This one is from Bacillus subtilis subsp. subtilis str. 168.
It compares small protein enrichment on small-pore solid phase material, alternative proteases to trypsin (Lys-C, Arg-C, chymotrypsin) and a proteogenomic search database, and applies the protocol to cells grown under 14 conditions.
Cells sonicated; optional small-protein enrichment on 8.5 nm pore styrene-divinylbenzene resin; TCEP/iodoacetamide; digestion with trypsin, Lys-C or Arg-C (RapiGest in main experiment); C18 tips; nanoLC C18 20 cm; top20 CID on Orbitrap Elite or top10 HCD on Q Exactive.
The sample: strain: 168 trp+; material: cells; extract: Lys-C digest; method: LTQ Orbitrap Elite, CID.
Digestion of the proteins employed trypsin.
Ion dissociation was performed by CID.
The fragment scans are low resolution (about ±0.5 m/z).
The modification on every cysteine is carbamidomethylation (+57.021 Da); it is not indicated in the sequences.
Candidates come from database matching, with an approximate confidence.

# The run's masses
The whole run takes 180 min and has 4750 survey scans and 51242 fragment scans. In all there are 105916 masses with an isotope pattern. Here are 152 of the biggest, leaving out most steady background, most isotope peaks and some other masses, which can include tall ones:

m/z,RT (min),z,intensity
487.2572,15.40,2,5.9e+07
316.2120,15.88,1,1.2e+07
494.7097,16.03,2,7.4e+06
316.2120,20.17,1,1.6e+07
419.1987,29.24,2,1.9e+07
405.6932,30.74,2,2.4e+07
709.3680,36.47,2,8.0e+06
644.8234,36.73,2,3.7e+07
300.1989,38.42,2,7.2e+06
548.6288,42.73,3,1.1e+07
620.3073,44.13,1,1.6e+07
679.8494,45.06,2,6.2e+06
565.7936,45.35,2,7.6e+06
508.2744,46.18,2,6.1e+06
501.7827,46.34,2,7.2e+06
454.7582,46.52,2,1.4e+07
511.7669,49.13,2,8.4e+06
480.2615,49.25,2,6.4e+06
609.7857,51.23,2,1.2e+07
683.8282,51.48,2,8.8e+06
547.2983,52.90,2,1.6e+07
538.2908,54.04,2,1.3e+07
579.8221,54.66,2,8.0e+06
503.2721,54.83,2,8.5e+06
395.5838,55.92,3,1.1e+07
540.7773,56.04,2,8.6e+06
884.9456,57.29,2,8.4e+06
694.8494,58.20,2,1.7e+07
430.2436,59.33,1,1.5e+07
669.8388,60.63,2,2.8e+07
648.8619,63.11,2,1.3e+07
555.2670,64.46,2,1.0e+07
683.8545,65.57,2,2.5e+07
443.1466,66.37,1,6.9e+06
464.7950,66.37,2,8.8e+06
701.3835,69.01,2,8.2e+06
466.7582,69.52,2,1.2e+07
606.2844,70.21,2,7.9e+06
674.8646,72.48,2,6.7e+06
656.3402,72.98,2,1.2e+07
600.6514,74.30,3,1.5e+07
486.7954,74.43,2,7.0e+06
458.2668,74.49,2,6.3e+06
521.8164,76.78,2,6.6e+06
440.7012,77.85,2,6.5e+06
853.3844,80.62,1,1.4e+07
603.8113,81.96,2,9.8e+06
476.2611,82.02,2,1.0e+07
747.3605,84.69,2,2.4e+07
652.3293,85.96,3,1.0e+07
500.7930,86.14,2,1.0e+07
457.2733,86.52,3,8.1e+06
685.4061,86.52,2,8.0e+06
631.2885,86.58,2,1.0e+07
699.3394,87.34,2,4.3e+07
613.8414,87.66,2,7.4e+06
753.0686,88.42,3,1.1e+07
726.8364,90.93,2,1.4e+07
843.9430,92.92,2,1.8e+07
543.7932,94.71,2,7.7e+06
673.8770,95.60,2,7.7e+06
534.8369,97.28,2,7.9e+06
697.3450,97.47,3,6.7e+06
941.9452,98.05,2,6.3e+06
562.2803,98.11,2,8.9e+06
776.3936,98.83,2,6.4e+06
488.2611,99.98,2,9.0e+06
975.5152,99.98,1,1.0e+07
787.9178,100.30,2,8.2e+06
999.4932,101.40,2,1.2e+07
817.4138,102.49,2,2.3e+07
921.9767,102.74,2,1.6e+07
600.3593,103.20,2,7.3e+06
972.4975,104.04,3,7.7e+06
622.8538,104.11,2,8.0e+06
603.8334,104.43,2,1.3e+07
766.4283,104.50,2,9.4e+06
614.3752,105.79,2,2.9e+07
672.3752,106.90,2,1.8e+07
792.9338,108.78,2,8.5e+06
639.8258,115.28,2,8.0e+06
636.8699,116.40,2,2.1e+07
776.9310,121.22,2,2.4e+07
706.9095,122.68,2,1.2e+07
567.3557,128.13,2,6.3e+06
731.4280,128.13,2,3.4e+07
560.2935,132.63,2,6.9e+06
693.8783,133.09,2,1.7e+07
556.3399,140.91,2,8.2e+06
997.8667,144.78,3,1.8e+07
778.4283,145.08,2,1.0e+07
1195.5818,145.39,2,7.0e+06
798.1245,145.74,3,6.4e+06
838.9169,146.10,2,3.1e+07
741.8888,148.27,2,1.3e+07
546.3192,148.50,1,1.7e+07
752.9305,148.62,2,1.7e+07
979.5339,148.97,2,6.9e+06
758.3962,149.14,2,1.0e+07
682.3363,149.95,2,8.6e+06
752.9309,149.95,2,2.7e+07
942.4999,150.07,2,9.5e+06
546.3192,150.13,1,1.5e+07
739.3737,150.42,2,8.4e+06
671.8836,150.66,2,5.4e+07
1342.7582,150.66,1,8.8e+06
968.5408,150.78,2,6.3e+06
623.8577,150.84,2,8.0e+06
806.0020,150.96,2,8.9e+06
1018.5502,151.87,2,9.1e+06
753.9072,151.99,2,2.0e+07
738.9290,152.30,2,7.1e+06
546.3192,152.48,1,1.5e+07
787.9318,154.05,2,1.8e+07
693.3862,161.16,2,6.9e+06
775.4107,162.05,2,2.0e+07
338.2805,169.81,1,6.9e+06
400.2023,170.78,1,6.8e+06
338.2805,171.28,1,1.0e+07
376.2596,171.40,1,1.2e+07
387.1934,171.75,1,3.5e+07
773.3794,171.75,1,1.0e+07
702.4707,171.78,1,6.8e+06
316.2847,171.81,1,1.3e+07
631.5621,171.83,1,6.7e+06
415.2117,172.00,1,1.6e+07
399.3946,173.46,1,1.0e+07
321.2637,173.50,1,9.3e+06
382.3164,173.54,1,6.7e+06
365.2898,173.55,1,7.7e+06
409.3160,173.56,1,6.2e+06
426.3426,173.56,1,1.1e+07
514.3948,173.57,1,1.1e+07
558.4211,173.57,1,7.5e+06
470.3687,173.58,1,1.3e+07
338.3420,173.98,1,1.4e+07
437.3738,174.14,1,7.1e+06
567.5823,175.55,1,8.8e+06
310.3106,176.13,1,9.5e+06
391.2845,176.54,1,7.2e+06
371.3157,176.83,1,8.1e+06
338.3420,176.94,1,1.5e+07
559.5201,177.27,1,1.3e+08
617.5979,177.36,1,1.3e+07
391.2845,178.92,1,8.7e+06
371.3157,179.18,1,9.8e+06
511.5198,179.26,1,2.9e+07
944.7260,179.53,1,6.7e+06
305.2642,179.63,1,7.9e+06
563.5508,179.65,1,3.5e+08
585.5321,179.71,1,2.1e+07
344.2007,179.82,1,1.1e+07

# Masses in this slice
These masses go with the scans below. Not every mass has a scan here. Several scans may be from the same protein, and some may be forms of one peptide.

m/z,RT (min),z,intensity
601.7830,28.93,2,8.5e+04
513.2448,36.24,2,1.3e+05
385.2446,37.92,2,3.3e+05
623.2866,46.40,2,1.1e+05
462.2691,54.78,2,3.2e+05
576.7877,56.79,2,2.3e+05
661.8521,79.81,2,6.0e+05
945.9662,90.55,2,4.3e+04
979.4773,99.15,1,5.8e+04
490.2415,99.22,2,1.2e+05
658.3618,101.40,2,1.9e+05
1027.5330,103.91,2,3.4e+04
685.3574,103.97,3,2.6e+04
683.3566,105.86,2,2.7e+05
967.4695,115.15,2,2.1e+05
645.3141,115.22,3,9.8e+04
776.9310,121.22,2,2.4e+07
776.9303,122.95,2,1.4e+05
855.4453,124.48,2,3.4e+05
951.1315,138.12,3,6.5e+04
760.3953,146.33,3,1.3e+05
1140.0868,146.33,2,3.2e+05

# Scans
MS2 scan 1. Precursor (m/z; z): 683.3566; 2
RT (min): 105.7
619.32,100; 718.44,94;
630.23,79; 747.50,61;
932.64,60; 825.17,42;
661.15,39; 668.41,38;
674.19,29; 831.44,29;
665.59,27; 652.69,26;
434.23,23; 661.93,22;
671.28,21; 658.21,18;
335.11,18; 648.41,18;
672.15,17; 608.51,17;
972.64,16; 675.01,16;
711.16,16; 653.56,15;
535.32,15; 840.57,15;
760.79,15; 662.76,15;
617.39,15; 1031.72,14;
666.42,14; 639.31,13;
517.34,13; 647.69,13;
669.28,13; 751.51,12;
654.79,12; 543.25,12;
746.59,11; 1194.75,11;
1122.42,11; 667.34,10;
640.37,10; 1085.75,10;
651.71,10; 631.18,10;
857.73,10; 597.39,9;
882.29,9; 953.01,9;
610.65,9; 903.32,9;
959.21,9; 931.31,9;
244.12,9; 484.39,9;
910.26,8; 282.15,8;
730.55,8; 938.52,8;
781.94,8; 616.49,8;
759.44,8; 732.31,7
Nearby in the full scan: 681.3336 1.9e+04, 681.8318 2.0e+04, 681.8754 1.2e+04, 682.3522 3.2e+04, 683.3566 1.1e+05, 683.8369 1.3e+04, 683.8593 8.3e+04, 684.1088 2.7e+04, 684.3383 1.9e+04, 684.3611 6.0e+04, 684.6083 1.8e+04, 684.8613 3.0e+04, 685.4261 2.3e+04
Peptide call: (+43.01)-QYVTIVPDYPK (prob. 0.90)
Protein: Adenine phosphoribosyltransferase (apt, O34443)
Assigned peaks: y2 244.12 | b2 335.11 | b3 434.23 | b4-H2O 517.34 | b4 535.32 | y5 619.32 | b5 648.41 | y6 718.44 | b6-NH3 730.55 | b6 747.50 | y7 831.44 | y8 932.64 | y9 1031.72 | y10 1194.75

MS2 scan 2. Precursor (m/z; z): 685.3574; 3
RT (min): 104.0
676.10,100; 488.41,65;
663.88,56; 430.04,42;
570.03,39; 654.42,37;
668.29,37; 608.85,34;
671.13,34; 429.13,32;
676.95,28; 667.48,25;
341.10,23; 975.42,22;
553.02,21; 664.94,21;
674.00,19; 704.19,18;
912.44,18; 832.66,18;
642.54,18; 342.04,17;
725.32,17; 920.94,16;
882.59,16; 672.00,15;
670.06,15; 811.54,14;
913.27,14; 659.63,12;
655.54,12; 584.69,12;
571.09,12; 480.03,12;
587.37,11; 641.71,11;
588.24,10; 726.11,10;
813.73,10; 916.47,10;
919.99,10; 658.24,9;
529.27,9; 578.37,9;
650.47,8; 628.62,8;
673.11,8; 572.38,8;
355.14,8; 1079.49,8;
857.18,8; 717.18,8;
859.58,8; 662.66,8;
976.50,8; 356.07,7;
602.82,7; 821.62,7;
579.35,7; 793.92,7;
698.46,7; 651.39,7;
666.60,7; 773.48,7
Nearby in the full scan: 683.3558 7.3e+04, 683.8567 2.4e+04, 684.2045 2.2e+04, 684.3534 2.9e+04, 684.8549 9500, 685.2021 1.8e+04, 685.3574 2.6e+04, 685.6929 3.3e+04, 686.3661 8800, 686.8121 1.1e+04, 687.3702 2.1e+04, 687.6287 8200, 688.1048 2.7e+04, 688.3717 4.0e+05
Peptide call: QYVTIVPDYPK(+43.01)EGVQFK (prob. 0.20) / QYVTIVPDYPKEGVQFK(+43.01) (prob. 0.15) / anything else (prob. 0.65)
Protein: Adenine phosphoribosyltransferase (apt, O34443), if the peptide is right
Assigned peaks (best match): y8++ 488.41 | y9++ 570.03 | y5 578.37 | b5-H2O 587.37 | y11++ 676.10 | y12++ 725.32 | y14++ 832.66 | b8 916.47 | y8 975.42 | y8 isotope 976.50 | b9 1079.49

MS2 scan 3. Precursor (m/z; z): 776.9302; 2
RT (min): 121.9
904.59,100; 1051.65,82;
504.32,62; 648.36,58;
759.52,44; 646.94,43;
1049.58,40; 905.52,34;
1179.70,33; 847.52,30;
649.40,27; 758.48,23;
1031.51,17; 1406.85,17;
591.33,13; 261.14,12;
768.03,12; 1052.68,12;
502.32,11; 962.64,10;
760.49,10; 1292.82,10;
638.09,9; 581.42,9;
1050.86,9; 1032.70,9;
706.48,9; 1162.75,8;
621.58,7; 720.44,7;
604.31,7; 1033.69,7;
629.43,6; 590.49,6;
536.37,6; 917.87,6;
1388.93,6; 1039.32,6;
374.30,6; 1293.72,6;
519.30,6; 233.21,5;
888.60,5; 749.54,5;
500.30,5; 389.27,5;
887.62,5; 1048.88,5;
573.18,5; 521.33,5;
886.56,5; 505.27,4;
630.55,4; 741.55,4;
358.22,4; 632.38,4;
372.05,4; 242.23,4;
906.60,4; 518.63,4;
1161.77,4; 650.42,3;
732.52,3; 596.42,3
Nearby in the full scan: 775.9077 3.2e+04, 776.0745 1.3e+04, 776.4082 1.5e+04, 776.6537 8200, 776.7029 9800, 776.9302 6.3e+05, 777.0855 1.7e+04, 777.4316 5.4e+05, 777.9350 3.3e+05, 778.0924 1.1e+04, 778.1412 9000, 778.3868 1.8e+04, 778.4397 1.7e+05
Peptide call: (+43.01)-HVIQEKDGVPFLK (prob. 0.50) / anything else (prob. 0.50)
Protein: Polyketide synthase J (pksJ, U5U6Q0), if the peptide is right
Assigned peaks: y2-H2O 242.23 | y3-H2O 389.27 | y4 504.32 | y4 isotope 505.27 | b4 521.33 | b5-H2O 632.38 | y7-NH3 758.48 | prec-H2O++ 768.03 | y8-NH3 886.56 | b9-H2O 1031.51 | b9 1049.58 | b12-H2O 1388.93 | b12 1406.85

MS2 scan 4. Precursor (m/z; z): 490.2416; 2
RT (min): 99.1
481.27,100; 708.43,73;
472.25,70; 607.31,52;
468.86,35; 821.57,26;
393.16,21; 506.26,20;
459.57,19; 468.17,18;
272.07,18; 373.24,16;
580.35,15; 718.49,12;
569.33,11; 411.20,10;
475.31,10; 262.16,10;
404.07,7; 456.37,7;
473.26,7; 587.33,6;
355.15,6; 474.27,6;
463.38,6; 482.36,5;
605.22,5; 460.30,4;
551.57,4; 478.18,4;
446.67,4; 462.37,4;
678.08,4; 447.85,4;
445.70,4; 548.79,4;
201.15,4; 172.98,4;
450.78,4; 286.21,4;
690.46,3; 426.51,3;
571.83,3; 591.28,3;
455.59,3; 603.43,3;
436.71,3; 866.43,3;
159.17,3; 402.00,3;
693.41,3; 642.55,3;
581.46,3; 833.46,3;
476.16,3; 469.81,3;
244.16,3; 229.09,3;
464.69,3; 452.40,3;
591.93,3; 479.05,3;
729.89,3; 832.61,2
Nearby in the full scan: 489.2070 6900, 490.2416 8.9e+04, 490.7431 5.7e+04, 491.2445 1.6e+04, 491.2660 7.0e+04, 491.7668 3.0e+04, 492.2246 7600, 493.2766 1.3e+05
Peptide call: (+43.01)-DITTLMDK (prob. 0.85) / anything else (prob. 0.15)
Protein: Adenine phosphoribosyltransferase (apt, O34443)
Assigned peaks: b1 159.17 | y2 262.16 | b2 272.07 | b3-H2O 355.15 | b3 373.24 | y3 393.16 | y7++ 411.20 | b4 474.27 | prec-H2O++ 481.27 | y4 506.26 | b5-H2O 569.33 | b5 587.33 | y5 607.31 | y6 708.43 | b6 718.49 | y7 821.57 | b7 833.46

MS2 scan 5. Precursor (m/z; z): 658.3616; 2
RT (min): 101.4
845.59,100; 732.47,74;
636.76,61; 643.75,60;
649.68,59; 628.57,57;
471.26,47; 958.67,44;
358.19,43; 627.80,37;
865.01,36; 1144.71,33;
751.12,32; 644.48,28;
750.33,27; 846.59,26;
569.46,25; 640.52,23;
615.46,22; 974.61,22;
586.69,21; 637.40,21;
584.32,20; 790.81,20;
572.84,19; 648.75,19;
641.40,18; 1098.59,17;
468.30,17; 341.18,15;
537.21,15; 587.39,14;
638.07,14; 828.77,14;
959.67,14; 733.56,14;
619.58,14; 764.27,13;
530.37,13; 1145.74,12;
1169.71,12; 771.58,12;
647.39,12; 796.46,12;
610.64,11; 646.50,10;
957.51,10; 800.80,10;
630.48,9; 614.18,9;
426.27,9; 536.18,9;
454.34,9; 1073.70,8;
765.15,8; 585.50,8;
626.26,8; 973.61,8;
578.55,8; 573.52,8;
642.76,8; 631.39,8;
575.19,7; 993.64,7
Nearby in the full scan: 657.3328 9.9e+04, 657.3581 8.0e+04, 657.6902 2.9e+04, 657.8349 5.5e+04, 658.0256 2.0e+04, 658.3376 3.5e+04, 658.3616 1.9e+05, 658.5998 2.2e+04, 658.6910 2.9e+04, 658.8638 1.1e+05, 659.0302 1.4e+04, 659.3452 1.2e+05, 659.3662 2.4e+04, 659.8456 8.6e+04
Peptide call: (+43.01)-QWILYTHIAK (prob. 0.85) / anything else (prob. 0.15)
Protein: Uncharacterized protein YusU (yusU, O32187)
Assigned peaks: b2-NH3 341.18 | b2 358.19 | b3-NH3 454.34 | y4 468.30 | b3 471.26 | y5 569.46 | y9++ 572.84 | b4 584.32 | b4 isotope 585.50 | prec-H2O++ 649.68 | y6 732.47 | y6 isotope 733.56 | y7 845.59 | y7 isotope 846.59 | a7 957.51 | y8 958.67 | y8 isotope 959.67 | b8 1098.59 | y9 1144.71 | y9 isotope 1145.74 | b9 1169.71

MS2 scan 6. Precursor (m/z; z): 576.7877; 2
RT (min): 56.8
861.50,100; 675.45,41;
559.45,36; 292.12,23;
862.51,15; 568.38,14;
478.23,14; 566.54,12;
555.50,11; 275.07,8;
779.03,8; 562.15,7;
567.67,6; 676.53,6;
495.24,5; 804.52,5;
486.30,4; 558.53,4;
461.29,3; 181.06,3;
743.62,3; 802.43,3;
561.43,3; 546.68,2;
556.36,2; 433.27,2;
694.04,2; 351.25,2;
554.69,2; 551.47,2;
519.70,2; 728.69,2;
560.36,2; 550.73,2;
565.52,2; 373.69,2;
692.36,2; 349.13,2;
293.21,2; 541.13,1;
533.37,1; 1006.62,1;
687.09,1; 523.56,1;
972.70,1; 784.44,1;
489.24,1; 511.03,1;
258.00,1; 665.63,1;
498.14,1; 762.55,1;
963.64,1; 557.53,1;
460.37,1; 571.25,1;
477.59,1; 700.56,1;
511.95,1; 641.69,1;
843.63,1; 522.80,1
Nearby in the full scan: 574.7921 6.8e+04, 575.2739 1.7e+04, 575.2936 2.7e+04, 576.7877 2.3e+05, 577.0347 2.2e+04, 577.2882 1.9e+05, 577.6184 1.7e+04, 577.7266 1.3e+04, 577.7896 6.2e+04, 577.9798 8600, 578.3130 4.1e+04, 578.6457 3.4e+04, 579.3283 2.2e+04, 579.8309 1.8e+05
Peptide call: YQGEPNLGFK (prob. 0.99)
Protein: 6-phospho-5-dehydro-2-deoxy-D-gluconate aldolase (iolJ, P42420)
Assigned peaks: b2-NH3 275.07 | b2 292.12 | y3 351.25 | b4-NH3 461.29 | b4 478.23 | y9-H2O++ 486.30 | y9++ 495.24 | y5-NH3 561.43 | y6 675.45 | y6 isotope 676.53 | b7 802.43 | y7 804.52 | y8 861.50 | y8 isotope 862.51

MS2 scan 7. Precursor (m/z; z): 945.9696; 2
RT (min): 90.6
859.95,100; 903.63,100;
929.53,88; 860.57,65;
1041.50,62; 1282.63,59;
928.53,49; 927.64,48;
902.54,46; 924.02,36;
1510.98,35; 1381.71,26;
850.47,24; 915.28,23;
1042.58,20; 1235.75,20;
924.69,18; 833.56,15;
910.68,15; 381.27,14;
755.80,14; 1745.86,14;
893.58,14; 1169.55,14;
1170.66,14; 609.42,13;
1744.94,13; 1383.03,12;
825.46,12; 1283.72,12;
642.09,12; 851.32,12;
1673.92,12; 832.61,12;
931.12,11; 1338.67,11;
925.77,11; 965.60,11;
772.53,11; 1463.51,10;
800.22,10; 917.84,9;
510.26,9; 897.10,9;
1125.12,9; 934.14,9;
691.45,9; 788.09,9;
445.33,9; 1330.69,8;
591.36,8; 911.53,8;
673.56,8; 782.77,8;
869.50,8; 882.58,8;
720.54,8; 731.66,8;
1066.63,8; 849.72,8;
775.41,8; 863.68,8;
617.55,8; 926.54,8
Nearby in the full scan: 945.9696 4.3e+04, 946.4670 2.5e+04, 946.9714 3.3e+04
Peptide call: GDVYRYATDQIVEYAK (prob. 0.99)
Protein: Adenine phosphoribosyltransferase (apt, O34443)
Assigned peaks: y3 381.27 | y4 510.26 | b5 591.36 | y5 609.42 | y11-H2O++ or b11++ 642.09 | b12++ 691.45 | b7 825.46 | y7-NH3 833.56 | y7 850.47 | y7 isotope 851.32 | y14++ 859.95 | y8 965.60 | b9 1041.50 | b9 isotope 1042.58 | y9 1066.63 | b10 1169.55 | b11 1282.63 | b11 isotope 1283.72 | b12 1381.71 | b14 1673.92 | b15 1744.94 | b15 isotope 1745.86

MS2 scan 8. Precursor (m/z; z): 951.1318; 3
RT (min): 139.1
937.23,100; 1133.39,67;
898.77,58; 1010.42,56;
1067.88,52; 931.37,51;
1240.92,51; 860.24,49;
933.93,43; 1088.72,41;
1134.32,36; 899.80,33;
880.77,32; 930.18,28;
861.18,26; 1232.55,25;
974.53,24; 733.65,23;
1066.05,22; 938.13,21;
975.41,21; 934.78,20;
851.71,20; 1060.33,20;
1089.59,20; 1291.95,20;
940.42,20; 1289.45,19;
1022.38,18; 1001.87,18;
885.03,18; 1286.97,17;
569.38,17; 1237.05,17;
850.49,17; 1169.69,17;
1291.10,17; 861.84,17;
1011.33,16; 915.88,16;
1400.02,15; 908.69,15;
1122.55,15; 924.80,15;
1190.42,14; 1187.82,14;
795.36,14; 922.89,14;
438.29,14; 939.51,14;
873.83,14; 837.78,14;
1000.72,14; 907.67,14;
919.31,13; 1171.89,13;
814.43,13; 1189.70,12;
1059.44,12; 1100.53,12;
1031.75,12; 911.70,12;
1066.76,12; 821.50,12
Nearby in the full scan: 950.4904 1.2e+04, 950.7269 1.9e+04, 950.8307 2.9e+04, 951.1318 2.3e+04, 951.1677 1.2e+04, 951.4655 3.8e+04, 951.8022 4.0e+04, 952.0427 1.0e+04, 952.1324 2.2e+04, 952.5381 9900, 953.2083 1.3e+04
Peptide call: unidentified

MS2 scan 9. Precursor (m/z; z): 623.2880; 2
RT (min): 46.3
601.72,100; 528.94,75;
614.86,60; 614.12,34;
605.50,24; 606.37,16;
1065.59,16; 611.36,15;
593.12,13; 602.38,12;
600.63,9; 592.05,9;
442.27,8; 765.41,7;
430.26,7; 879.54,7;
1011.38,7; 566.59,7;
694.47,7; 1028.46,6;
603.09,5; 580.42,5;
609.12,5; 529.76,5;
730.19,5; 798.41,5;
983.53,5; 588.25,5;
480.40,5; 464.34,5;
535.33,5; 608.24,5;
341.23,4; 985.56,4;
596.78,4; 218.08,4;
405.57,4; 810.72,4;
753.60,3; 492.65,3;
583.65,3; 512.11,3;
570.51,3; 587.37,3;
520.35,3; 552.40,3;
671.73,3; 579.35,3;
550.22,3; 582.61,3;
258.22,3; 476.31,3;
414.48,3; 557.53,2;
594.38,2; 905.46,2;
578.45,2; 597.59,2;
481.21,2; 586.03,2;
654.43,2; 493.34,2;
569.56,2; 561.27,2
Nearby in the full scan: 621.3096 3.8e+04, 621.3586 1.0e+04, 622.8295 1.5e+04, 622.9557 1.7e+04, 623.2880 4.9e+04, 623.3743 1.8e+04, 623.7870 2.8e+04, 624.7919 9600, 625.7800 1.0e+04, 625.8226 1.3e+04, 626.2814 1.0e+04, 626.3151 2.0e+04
Peptide call: (+43.01)-HWNATYPDAK (prob. 0.90)
Protein: Uncharacterized protein YusU (yusU, O32187)
Assigned peaks: y2 218.08 | y4 430.26 | b3-NH3 464.34 | b4-NH3 535.33 | b4 552.40 | y5 593.12 | prec-H2O++ 614.12 | y6 694.47 | y7 765.41 | b6-H2O 798.41 | y8 879.54 | b8-NH3 1011.38 | b8 1028.46 | y9 1065.59

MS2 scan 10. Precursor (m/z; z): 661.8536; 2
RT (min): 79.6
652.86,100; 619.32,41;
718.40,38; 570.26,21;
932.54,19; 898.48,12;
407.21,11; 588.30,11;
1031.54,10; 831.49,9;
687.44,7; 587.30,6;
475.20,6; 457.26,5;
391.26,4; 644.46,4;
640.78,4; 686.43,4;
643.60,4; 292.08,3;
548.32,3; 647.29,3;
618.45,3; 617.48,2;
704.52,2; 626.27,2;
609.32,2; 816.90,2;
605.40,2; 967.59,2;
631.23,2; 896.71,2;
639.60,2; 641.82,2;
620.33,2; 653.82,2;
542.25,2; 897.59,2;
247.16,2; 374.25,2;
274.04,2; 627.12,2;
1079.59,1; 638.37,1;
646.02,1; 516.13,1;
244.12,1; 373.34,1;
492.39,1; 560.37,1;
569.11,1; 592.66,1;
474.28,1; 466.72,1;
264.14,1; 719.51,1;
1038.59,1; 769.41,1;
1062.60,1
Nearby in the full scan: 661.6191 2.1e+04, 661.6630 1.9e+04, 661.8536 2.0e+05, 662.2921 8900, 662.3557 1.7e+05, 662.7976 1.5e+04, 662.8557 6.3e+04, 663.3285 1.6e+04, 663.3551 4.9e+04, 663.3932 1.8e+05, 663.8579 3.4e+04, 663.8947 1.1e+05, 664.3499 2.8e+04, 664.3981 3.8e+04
Relative to scan 1, the neutral mass is about 43.01 Da lighter. Shared peaks include that scan's y5, y6, y7, y8 and y9. Moved by the same mass: that scan's b2 to 292.08, b3 to 391.26, b5 to 605.40, b6 to 704.52.
Peptide call: QYVTIVPDYPK (prob. 0.99)
Protein: Adenine phosphoribosyltransferase (apt, O34443)
Assigned peaks: b2 292.08 | b3 391.26 | y3 407.21 | b4-NH3 475.20 | b5-H2O 587.30 | b5-NH3 588.30 | b5 605.40 | y5 619.32 | y5 isotope 620.33 | prec-H2O++ 652.86 | b6-H2O 686.43 | b6-NH3 687.44 | b6 704.52 | y6 718.40 | y6 isotope 719.51 | y7 831.49 | b8-H2O 898.48 | y8 932.54 | y9 1031.54 | b9 1079.59

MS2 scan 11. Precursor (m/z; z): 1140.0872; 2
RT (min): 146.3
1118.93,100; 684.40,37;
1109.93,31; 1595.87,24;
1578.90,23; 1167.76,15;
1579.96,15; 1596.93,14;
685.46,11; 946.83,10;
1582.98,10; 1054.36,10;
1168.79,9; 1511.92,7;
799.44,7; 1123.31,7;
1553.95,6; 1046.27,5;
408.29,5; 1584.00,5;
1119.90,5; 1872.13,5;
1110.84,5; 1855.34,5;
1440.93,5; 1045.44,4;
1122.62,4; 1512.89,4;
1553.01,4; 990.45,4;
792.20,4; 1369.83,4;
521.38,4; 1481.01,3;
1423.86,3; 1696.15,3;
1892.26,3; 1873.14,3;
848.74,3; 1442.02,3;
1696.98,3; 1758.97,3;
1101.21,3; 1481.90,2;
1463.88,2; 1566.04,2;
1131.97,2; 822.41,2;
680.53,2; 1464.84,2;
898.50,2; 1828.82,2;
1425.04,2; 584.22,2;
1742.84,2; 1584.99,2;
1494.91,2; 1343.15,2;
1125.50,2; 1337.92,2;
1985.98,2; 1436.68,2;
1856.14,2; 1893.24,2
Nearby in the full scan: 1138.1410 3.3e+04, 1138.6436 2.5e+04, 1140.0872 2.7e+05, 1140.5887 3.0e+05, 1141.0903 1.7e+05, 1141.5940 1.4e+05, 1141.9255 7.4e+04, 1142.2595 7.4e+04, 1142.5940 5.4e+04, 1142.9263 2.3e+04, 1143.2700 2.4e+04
Peptide call: (+43.01)-EQSPVIAAASDRLVDYLGGFK (prob. 0.85) / anything else (prob. 0.15)
Protein: 6-phospho-5-dehydro-2-deoxy-D-gluconate aldolase (iolJ, P42420)
Assigned peaks: y4 408.29 | y5 521.38 | b5 584.22 | b6-NH3 680.53 | y6 684.40 | y6 isotope 685.46 | y15++ 792.20 | y7 799.44 | b8-NH3 822.41 | y16++ 848.74 | y8 898.50 | y18++ 946.83 | y20++ 1054.36 | y10 1167.76 | y10 isotope 1168.79 | y12 1369.83 | y13-NH3 1423.86 | y13-NH3 isotope 1425.04 | y13 1440.93 | y13 isotope 1442.02 | b14-NH3 1463.88 | b14-NH3 isotope 1464.84 | b14 1481.01 | b14 isotope 1481.90 | y14-NH3 1494.91 | y14 1511.92 | y14 isotope 1512.89 | y15-NH3 1566.04 | b15-NH3 1578.90 | b15-NH3 isotope 1579.96 | y15 1582.98 | y15 isotope 1584.00 | b15 1595.87 | b15 isotope 1596.93 | y16 1696.15 | y16 isotope 1696.98 | b16 1758.97 | b17 1872.13 | b17 isotope 1873.14 | y18 1892.26 | y18 isotope 1893.24 | b19 1985.98

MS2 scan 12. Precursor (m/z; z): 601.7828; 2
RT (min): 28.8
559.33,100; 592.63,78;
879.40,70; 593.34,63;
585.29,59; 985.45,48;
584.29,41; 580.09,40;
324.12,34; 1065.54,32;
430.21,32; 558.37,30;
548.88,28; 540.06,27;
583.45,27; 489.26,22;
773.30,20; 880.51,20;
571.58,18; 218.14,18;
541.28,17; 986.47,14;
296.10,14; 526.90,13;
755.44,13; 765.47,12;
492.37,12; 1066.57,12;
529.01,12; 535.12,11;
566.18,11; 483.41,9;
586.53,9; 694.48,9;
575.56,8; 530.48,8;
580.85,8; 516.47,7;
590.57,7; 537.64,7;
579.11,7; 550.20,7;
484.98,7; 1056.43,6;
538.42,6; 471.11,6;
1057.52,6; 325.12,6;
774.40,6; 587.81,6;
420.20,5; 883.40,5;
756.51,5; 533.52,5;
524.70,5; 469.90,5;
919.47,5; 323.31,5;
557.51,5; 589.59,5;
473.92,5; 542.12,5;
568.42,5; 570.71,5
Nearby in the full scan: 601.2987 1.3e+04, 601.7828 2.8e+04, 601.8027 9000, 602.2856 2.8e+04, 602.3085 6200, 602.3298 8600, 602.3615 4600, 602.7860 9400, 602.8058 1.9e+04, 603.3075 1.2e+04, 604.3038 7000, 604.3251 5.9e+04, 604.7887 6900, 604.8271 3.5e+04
Relative to scan 9, the neutral mass is about 43.01 Da lighter. Recurring here: that scan's y2, y4, y6, y7, y8 and y9. Shifted by that mass: that scan's b8 to 985.45.
Peptide call: HWNATYPDAK (prob. 0.99)
Protein: Uncharacterized protein YusU (yusU, O32187)
Assigned peaks: y2 218.14 | a2 296.10 | b2 324.12 | b3-H2O 420.20 | y4 430.21 | b9++ 529.01 | prec-H2O++ 592.63 | y6 694.48 | y7 765.47 | b6 773.30 | b6 isotope 774.40 | y8 879.40 | y8 isotope 880.51 | b8 985.45 | b8 isotope 986.47 | b9 1056.43 | y9 1065.54 | y9 isotope 1066.57

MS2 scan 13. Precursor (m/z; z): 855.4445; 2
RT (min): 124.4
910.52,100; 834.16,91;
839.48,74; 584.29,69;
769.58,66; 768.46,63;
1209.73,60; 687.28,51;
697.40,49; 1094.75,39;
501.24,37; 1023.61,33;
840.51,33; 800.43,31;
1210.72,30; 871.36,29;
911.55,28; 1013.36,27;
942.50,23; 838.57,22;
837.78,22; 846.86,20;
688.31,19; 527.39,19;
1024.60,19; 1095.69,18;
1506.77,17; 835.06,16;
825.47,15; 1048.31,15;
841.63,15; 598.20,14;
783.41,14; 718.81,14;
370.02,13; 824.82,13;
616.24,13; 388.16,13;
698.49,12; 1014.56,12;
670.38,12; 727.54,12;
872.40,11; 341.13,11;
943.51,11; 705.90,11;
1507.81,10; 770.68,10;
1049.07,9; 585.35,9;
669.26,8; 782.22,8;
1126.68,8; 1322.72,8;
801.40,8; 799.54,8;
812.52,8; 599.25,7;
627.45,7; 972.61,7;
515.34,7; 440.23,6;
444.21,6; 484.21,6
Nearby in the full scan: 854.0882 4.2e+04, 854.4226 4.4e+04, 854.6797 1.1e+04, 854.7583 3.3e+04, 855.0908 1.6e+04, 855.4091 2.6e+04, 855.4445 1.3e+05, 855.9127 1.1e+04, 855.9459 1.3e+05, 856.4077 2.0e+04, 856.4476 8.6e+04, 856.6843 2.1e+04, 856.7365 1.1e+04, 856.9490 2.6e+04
Peptide call: (+43.01)-ETNIDALAAALGSVHGK (prob. 0.90)
Protein: 6-phospho-5-dehydro-2-deoxy-D-gluconate aldolase (iolJ, P42420)
Assigned peaks: y3 341.13 | b3 388.16 | y4 440.23 | b4-NH3 484.21 | b4 501.24 | y5 527.39 | y6 584.29 | y6 isotope 585.35 | b5-H2O 598.20 | b5 616.24 | b6-H2O 669.26 | b6-NH3 670.38 | b6 687.28 | b6 isotope 688.31 | y7 697.40 | y7 isotope 698.49 | y8 768.46 | y16++ 769.58 | b7-NH3 783.41 | b7 800.43 | b7 isotope 801.40 | y9 839.48 | y9 isotope 840.51 | b8 871.36 | b8 isotope 872.40 | y10 910.52 | y10 isotope 911.55 | b9 942.50 | b9 isotope 943.51 | b10 1013.36 | b10 isotope 1014.56 | y11 1023.61 | y11 isotope 1024.60 | y12 1094.75 | y12 isotope 1095.69 | b11 1126.68 | y13 1209.73 | y13 isotope 1210.72 | y14 1322.72 | b15 1506.77 | b15 isotope 1507.81

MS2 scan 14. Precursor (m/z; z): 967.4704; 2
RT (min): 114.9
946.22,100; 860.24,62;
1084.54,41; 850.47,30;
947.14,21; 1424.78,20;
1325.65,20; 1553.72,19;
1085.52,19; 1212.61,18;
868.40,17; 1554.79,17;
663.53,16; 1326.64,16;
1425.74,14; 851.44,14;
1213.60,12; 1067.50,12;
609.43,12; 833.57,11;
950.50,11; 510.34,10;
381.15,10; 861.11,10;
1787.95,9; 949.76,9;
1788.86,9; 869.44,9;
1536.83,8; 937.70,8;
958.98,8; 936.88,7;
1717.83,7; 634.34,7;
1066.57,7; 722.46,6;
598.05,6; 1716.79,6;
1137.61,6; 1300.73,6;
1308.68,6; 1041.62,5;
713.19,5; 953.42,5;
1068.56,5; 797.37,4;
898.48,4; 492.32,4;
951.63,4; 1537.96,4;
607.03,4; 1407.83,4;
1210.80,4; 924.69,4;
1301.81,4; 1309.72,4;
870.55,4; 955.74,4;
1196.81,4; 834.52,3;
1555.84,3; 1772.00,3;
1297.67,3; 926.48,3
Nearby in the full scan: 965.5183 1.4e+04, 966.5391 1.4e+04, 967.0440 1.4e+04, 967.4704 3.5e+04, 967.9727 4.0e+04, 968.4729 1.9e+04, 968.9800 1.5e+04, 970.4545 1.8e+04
Against scan 7, the neutral mass is about 43.00 Da heavier. Shared peaks include that scan's y3, y4, y5 and y14++. Moved by the same mass: that scan's b5 to 634.34, b7 to 868.40, b9 to 1084.54, b10 to 1212.61, b11 to 1325.65.
Peptide call: (+43.01)-GDVYRYATDQIVEYAK (prob. 0.85) / anything else (prob. 0.15)
Protein: Adenine phosphoribosyltransferase (apt, O34443)
Assigned peaks: y3 381.15 | y4-H2O 492.32 | y4 510.34 | y5 609.43 | b5 634.34 | b11++ 663.53 | y6 722.46 | b6 797.37 | y7-NH3 833.57 | y7-NH3 isotope 834.52 | b7-H2O or y7 850.47 | y14++ 860.24 | b7 868.40 | b7 isotope 869.44 | b9-NH3 1067.50 | b9-NH3 isotope 1068.56 | b9 1084.54 | b9 isotope 1085.52 | y10 1137.61 | b10 1212.61 | b10 isotope 1213.60 | a11 1297.67 | y11 1300.73 | y11 isotope 1301.81 | b11-NH3 1308.68 | b11-NH3 isotope 1309.72 | b11 1325.65 | b11 isotope 1326.64 | b12-NH3 1407.83 | b12 1424.78 | b12 isotope 1425.74 | b13-NH3 1536.83 | b13-NH3 isotope 1537.96 | b13 1553.72 | b13 isotope 1554.79 | b14 1716.79 | b14 isotope 1717.83 | b15 1787.95 | b15 isotope 1788.86

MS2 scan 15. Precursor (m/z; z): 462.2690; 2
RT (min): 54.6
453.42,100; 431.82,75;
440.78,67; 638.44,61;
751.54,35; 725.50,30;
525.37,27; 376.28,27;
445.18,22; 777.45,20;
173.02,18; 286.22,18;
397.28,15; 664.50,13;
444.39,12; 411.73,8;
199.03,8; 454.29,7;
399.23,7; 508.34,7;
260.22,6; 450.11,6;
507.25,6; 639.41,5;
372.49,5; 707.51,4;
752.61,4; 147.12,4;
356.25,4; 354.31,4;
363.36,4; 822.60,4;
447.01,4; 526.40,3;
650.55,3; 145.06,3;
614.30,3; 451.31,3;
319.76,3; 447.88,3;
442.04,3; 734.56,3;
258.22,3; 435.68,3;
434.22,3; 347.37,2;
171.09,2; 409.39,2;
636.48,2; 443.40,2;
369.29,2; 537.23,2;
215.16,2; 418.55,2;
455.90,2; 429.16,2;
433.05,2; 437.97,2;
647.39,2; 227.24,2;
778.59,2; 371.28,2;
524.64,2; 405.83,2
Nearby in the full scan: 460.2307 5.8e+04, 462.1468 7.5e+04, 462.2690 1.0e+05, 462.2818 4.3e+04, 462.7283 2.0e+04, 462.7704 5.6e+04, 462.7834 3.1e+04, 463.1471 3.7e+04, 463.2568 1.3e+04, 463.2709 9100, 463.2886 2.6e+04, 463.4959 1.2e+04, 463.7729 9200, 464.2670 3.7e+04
Peptide call: (+43.01)-EIIQHIK (prob. 0.90)
Protein: Uncharacterized protein YusU (yusU, O32187)
Assigned peaks: a1 145.06 | y1 147.12 | b1 173.02 | a2 258.22 | y2 260.22 | b2 286.22 | a3 371.28 | y6++ 376.28 | y3 397.28 | b3 399.23 | prec-H2O++ 453.42 | y4-NH3 508.34 | y4 525.37 | y4 isotope 526.40 | y5 638.44 | y5 isotope 639.41 | b5-NH3 647.39 | b5 664.50 | y6-NH3 734.56 | y6 751.54 | y6 isotope 752.61 | b6 777.45 | b6 isotope 778.59

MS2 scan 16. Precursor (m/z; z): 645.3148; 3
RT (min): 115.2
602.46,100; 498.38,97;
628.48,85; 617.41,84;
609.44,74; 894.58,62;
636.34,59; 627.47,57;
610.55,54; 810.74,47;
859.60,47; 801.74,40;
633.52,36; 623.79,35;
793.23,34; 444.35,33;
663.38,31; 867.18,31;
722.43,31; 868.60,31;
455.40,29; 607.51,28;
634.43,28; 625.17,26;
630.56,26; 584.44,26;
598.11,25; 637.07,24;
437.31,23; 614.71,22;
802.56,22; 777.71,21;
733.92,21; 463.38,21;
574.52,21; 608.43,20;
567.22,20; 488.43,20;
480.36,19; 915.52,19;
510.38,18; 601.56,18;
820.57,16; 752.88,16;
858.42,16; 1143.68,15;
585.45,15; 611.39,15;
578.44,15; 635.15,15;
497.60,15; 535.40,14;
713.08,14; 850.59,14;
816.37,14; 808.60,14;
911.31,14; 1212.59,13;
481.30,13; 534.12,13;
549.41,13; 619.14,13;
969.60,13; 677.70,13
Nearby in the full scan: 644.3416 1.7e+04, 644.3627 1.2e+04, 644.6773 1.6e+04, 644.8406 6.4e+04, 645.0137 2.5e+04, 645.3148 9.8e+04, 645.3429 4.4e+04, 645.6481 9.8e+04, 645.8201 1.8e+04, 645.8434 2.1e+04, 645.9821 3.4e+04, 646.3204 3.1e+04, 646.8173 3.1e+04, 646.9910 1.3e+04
Same neutral mass as scan 14, in a different charge state and at about the same time. The peaks in common include that scan's b7, b10, b11++, y4, y5 and y6.
Peptide call: (+43.01)-GDVYRYATDQIVEYAK (prob. 0.85) / anything else (prob. 0.15)
Protein: Adenine phosphoribosyltransferase (apt, O34443)
Assigned peaks: y4 510.38 | y9++ or b9-H2O++ 534.12 | y5 609.44 | b11++ 663.38 | b12++ 713.08 | y6 722.43 | b13++ 777.71 | y13++ 810.74 | y7 850.59 | b7 868.60 | b15++ 894.58 | b8 969.60 | b10 1212.59

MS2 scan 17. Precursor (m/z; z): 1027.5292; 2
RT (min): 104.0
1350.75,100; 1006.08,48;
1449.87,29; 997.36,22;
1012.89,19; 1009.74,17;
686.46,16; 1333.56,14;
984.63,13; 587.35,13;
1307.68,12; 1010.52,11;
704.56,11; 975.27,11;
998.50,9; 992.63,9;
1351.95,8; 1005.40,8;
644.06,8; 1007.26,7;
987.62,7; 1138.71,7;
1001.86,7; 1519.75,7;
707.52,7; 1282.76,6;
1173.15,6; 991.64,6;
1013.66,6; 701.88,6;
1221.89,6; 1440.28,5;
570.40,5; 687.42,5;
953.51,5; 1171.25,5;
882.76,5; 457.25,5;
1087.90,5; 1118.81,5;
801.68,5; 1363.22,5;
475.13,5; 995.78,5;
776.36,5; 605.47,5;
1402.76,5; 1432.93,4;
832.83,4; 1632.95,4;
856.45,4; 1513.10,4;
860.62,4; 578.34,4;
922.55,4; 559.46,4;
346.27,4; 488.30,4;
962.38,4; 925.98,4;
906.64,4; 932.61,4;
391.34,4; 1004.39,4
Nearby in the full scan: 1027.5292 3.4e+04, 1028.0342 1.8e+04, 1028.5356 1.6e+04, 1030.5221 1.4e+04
Relative to scan 10, this peptide measures about 731.35 Da heavier. The peaks in common include that scan's b3, b5 and b6. Moved by the same mass: that scan's y3 to 1138.71 (y9 here), y5 to 1350.75 (y11 here), y6 to 1449.87 (y12 here).
Peptide call: QYVTIVPDYPK(+43.01)EGVQFK (prob. 0.85) / anything else (prob. 0.15)
Protein: Adenine phosphoribosyltransferase (apt, O34443)
Assigned peaks: b3 391.34 | y5 578.34 | b5-H2O 587.35 | b5 605.47 | b6-H2O 686.46 | b6 704.56 | y6 707.52 | b7 801.68 | y7-H2O 860.62 | y9 1138.71 | y11 1350.75 | y12 1449.87 | b14 1632.95

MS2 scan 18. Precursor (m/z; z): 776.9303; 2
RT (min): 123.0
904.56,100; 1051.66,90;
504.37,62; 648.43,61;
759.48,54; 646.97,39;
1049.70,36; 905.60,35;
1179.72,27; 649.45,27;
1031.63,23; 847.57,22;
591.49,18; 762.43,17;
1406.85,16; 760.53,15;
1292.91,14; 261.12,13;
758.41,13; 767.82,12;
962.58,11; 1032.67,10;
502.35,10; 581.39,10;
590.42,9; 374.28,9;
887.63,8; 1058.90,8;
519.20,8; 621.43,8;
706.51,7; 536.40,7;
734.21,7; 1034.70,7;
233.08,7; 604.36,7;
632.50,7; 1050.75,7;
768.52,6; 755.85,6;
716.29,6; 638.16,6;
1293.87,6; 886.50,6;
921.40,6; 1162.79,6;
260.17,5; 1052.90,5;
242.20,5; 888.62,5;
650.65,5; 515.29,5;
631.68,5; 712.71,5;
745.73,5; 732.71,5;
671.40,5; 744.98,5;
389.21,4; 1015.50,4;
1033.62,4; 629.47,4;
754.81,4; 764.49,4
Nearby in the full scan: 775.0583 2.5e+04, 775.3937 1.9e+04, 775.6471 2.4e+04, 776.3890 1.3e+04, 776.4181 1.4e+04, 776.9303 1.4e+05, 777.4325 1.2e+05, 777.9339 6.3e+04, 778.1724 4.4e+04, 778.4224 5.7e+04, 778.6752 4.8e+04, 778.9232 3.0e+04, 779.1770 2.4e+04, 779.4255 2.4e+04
Peptide call: (+43.01)-HVIQEKDGVPFLK (prob. 0.45) / anything else (prob. 0.55)
Protein: Polyketide synthase J (pksJ, U5U6Q0), if the peptide is right
Assigned peaks: y2-H2O 242.20 | y2 260.17 | y4 504.37 | b5-H2O 632.50 | y7-NH3 758.41 | prec-H2O++ 767.82 | y8-NH3 886.50 | y9-NH3 1015.50 | b9-H2O 1031.63 | b9 1049.70 | b9 isotope 1050.75 | b12 1406.85

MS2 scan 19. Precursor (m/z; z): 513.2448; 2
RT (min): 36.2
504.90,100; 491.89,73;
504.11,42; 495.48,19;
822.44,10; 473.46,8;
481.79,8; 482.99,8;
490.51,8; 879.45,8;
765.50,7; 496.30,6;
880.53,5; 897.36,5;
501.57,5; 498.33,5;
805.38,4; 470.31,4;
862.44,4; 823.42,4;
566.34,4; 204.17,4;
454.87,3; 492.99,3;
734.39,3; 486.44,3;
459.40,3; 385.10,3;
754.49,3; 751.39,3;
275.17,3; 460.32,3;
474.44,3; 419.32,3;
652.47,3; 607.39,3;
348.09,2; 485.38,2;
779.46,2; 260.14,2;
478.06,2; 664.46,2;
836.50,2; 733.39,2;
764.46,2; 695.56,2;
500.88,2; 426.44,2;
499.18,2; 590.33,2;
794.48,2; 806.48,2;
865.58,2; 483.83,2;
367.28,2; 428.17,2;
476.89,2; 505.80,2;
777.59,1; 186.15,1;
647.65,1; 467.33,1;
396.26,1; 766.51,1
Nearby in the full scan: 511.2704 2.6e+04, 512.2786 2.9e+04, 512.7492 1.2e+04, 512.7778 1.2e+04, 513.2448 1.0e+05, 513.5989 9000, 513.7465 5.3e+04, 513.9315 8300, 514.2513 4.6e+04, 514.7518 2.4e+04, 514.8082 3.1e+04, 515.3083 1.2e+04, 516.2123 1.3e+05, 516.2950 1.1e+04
Peptide call: (+43.01)-MREFGSAGK (prob. 0.85) / anything else (prob. 0.15)
Protein: 6-phospho-5-dehydro-2-deoxy-D-gluconate aldolase (iolJ, P42420)
Assigned peaks: y2 204.17 | y3 275.17 | y5 419.32 | prec-H2O++ 504.11 | y6 566.34 | b4 607.39 | b6-NH3 734.39 | b6 751.39 | b7-NH3 805.38 | b7-NH3 isotope 806.48 | b7 822.44 | b7 isotope 823.42 | b8-NH3 862.44 | b8 879.45 | b8 isotope 880.53

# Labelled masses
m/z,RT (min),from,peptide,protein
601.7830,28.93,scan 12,HWNATYPDAK,yusU
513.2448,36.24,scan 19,(+43.01)-MREFGSAGK,iolJ
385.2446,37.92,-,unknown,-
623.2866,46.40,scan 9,(+43.01)-HWNATYPDAK,yusU
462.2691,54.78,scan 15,(+43.01)-EIIQHIK,yusU
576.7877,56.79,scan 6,YQGEPNLGFK,iolJ
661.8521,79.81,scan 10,QYVTIVPDYPK,apt
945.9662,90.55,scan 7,GDVYRYATDQIVEYAK,apt
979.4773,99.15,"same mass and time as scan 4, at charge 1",(+43.01)-DITTLMDK,apt
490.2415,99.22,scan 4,(+43.01)-DITTLMDK,apt
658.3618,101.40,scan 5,(+43.01)-QWILYTHIAK,yusU
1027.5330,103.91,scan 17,QYVTIVPDYPK(+43.01)EGVQFK,apt
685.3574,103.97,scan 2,QYVTIVPDYPK(+43.01)EGVQFK (only a guess),"apt, if the peptide is right"
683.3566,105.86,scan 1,(+43.01)-QYVTIVPDYPK,apt
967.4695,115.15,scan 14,(+43.01)-GDVYRYATDQIVEYAK,apt
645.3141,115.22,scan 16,(+43.01)-GDVYRYATDQIVEYAK,apt
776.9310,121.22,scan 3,(+43.01)-HVIQEKDGVPFLK (uncertain),"pksJ, if the peptide is right"
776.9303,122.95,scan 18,(+43.01)-HVIQEKDGVPFLK (only a guess),"pksJ, if the peptide is right"
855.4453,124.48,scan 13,(+43.01)-ETNIDALAAALGSVHGK,iolJ
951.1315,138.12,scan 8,unknown,-
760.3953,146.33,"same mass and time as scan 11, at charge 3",(+43.01)-EQSPVIAAASDRLVDYLGGFK,iolJ
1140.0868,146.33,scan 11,(+43.01)-EQSPVIAAASDRLVDYLGGFK,iolJ

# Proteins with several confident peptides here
- Scans 1, 4, 7, 10, 14, 16 and 17: 4 peptides of Adenine phosphoribosyltransferase (apt, O34443). These scans cover residues 5-45 of its 170 residues. Scan 2 may belong here too.
- Scans 5, 9, 12 and 15: 3 peptides of Uncharacterized protein YusU (yusU, O32187). These scans cover residues 48-57, 65-74 and 79-85 of its 95 residues.
- Scans 6, 11, 13 and 19: 4 peptides of 6-phospho-5-dehydro-2-deoxy-D-gluconate aldolase (iolJ, P42420). These scans cover residues 41-61, 166-192 and 275-283 of its 290 residues.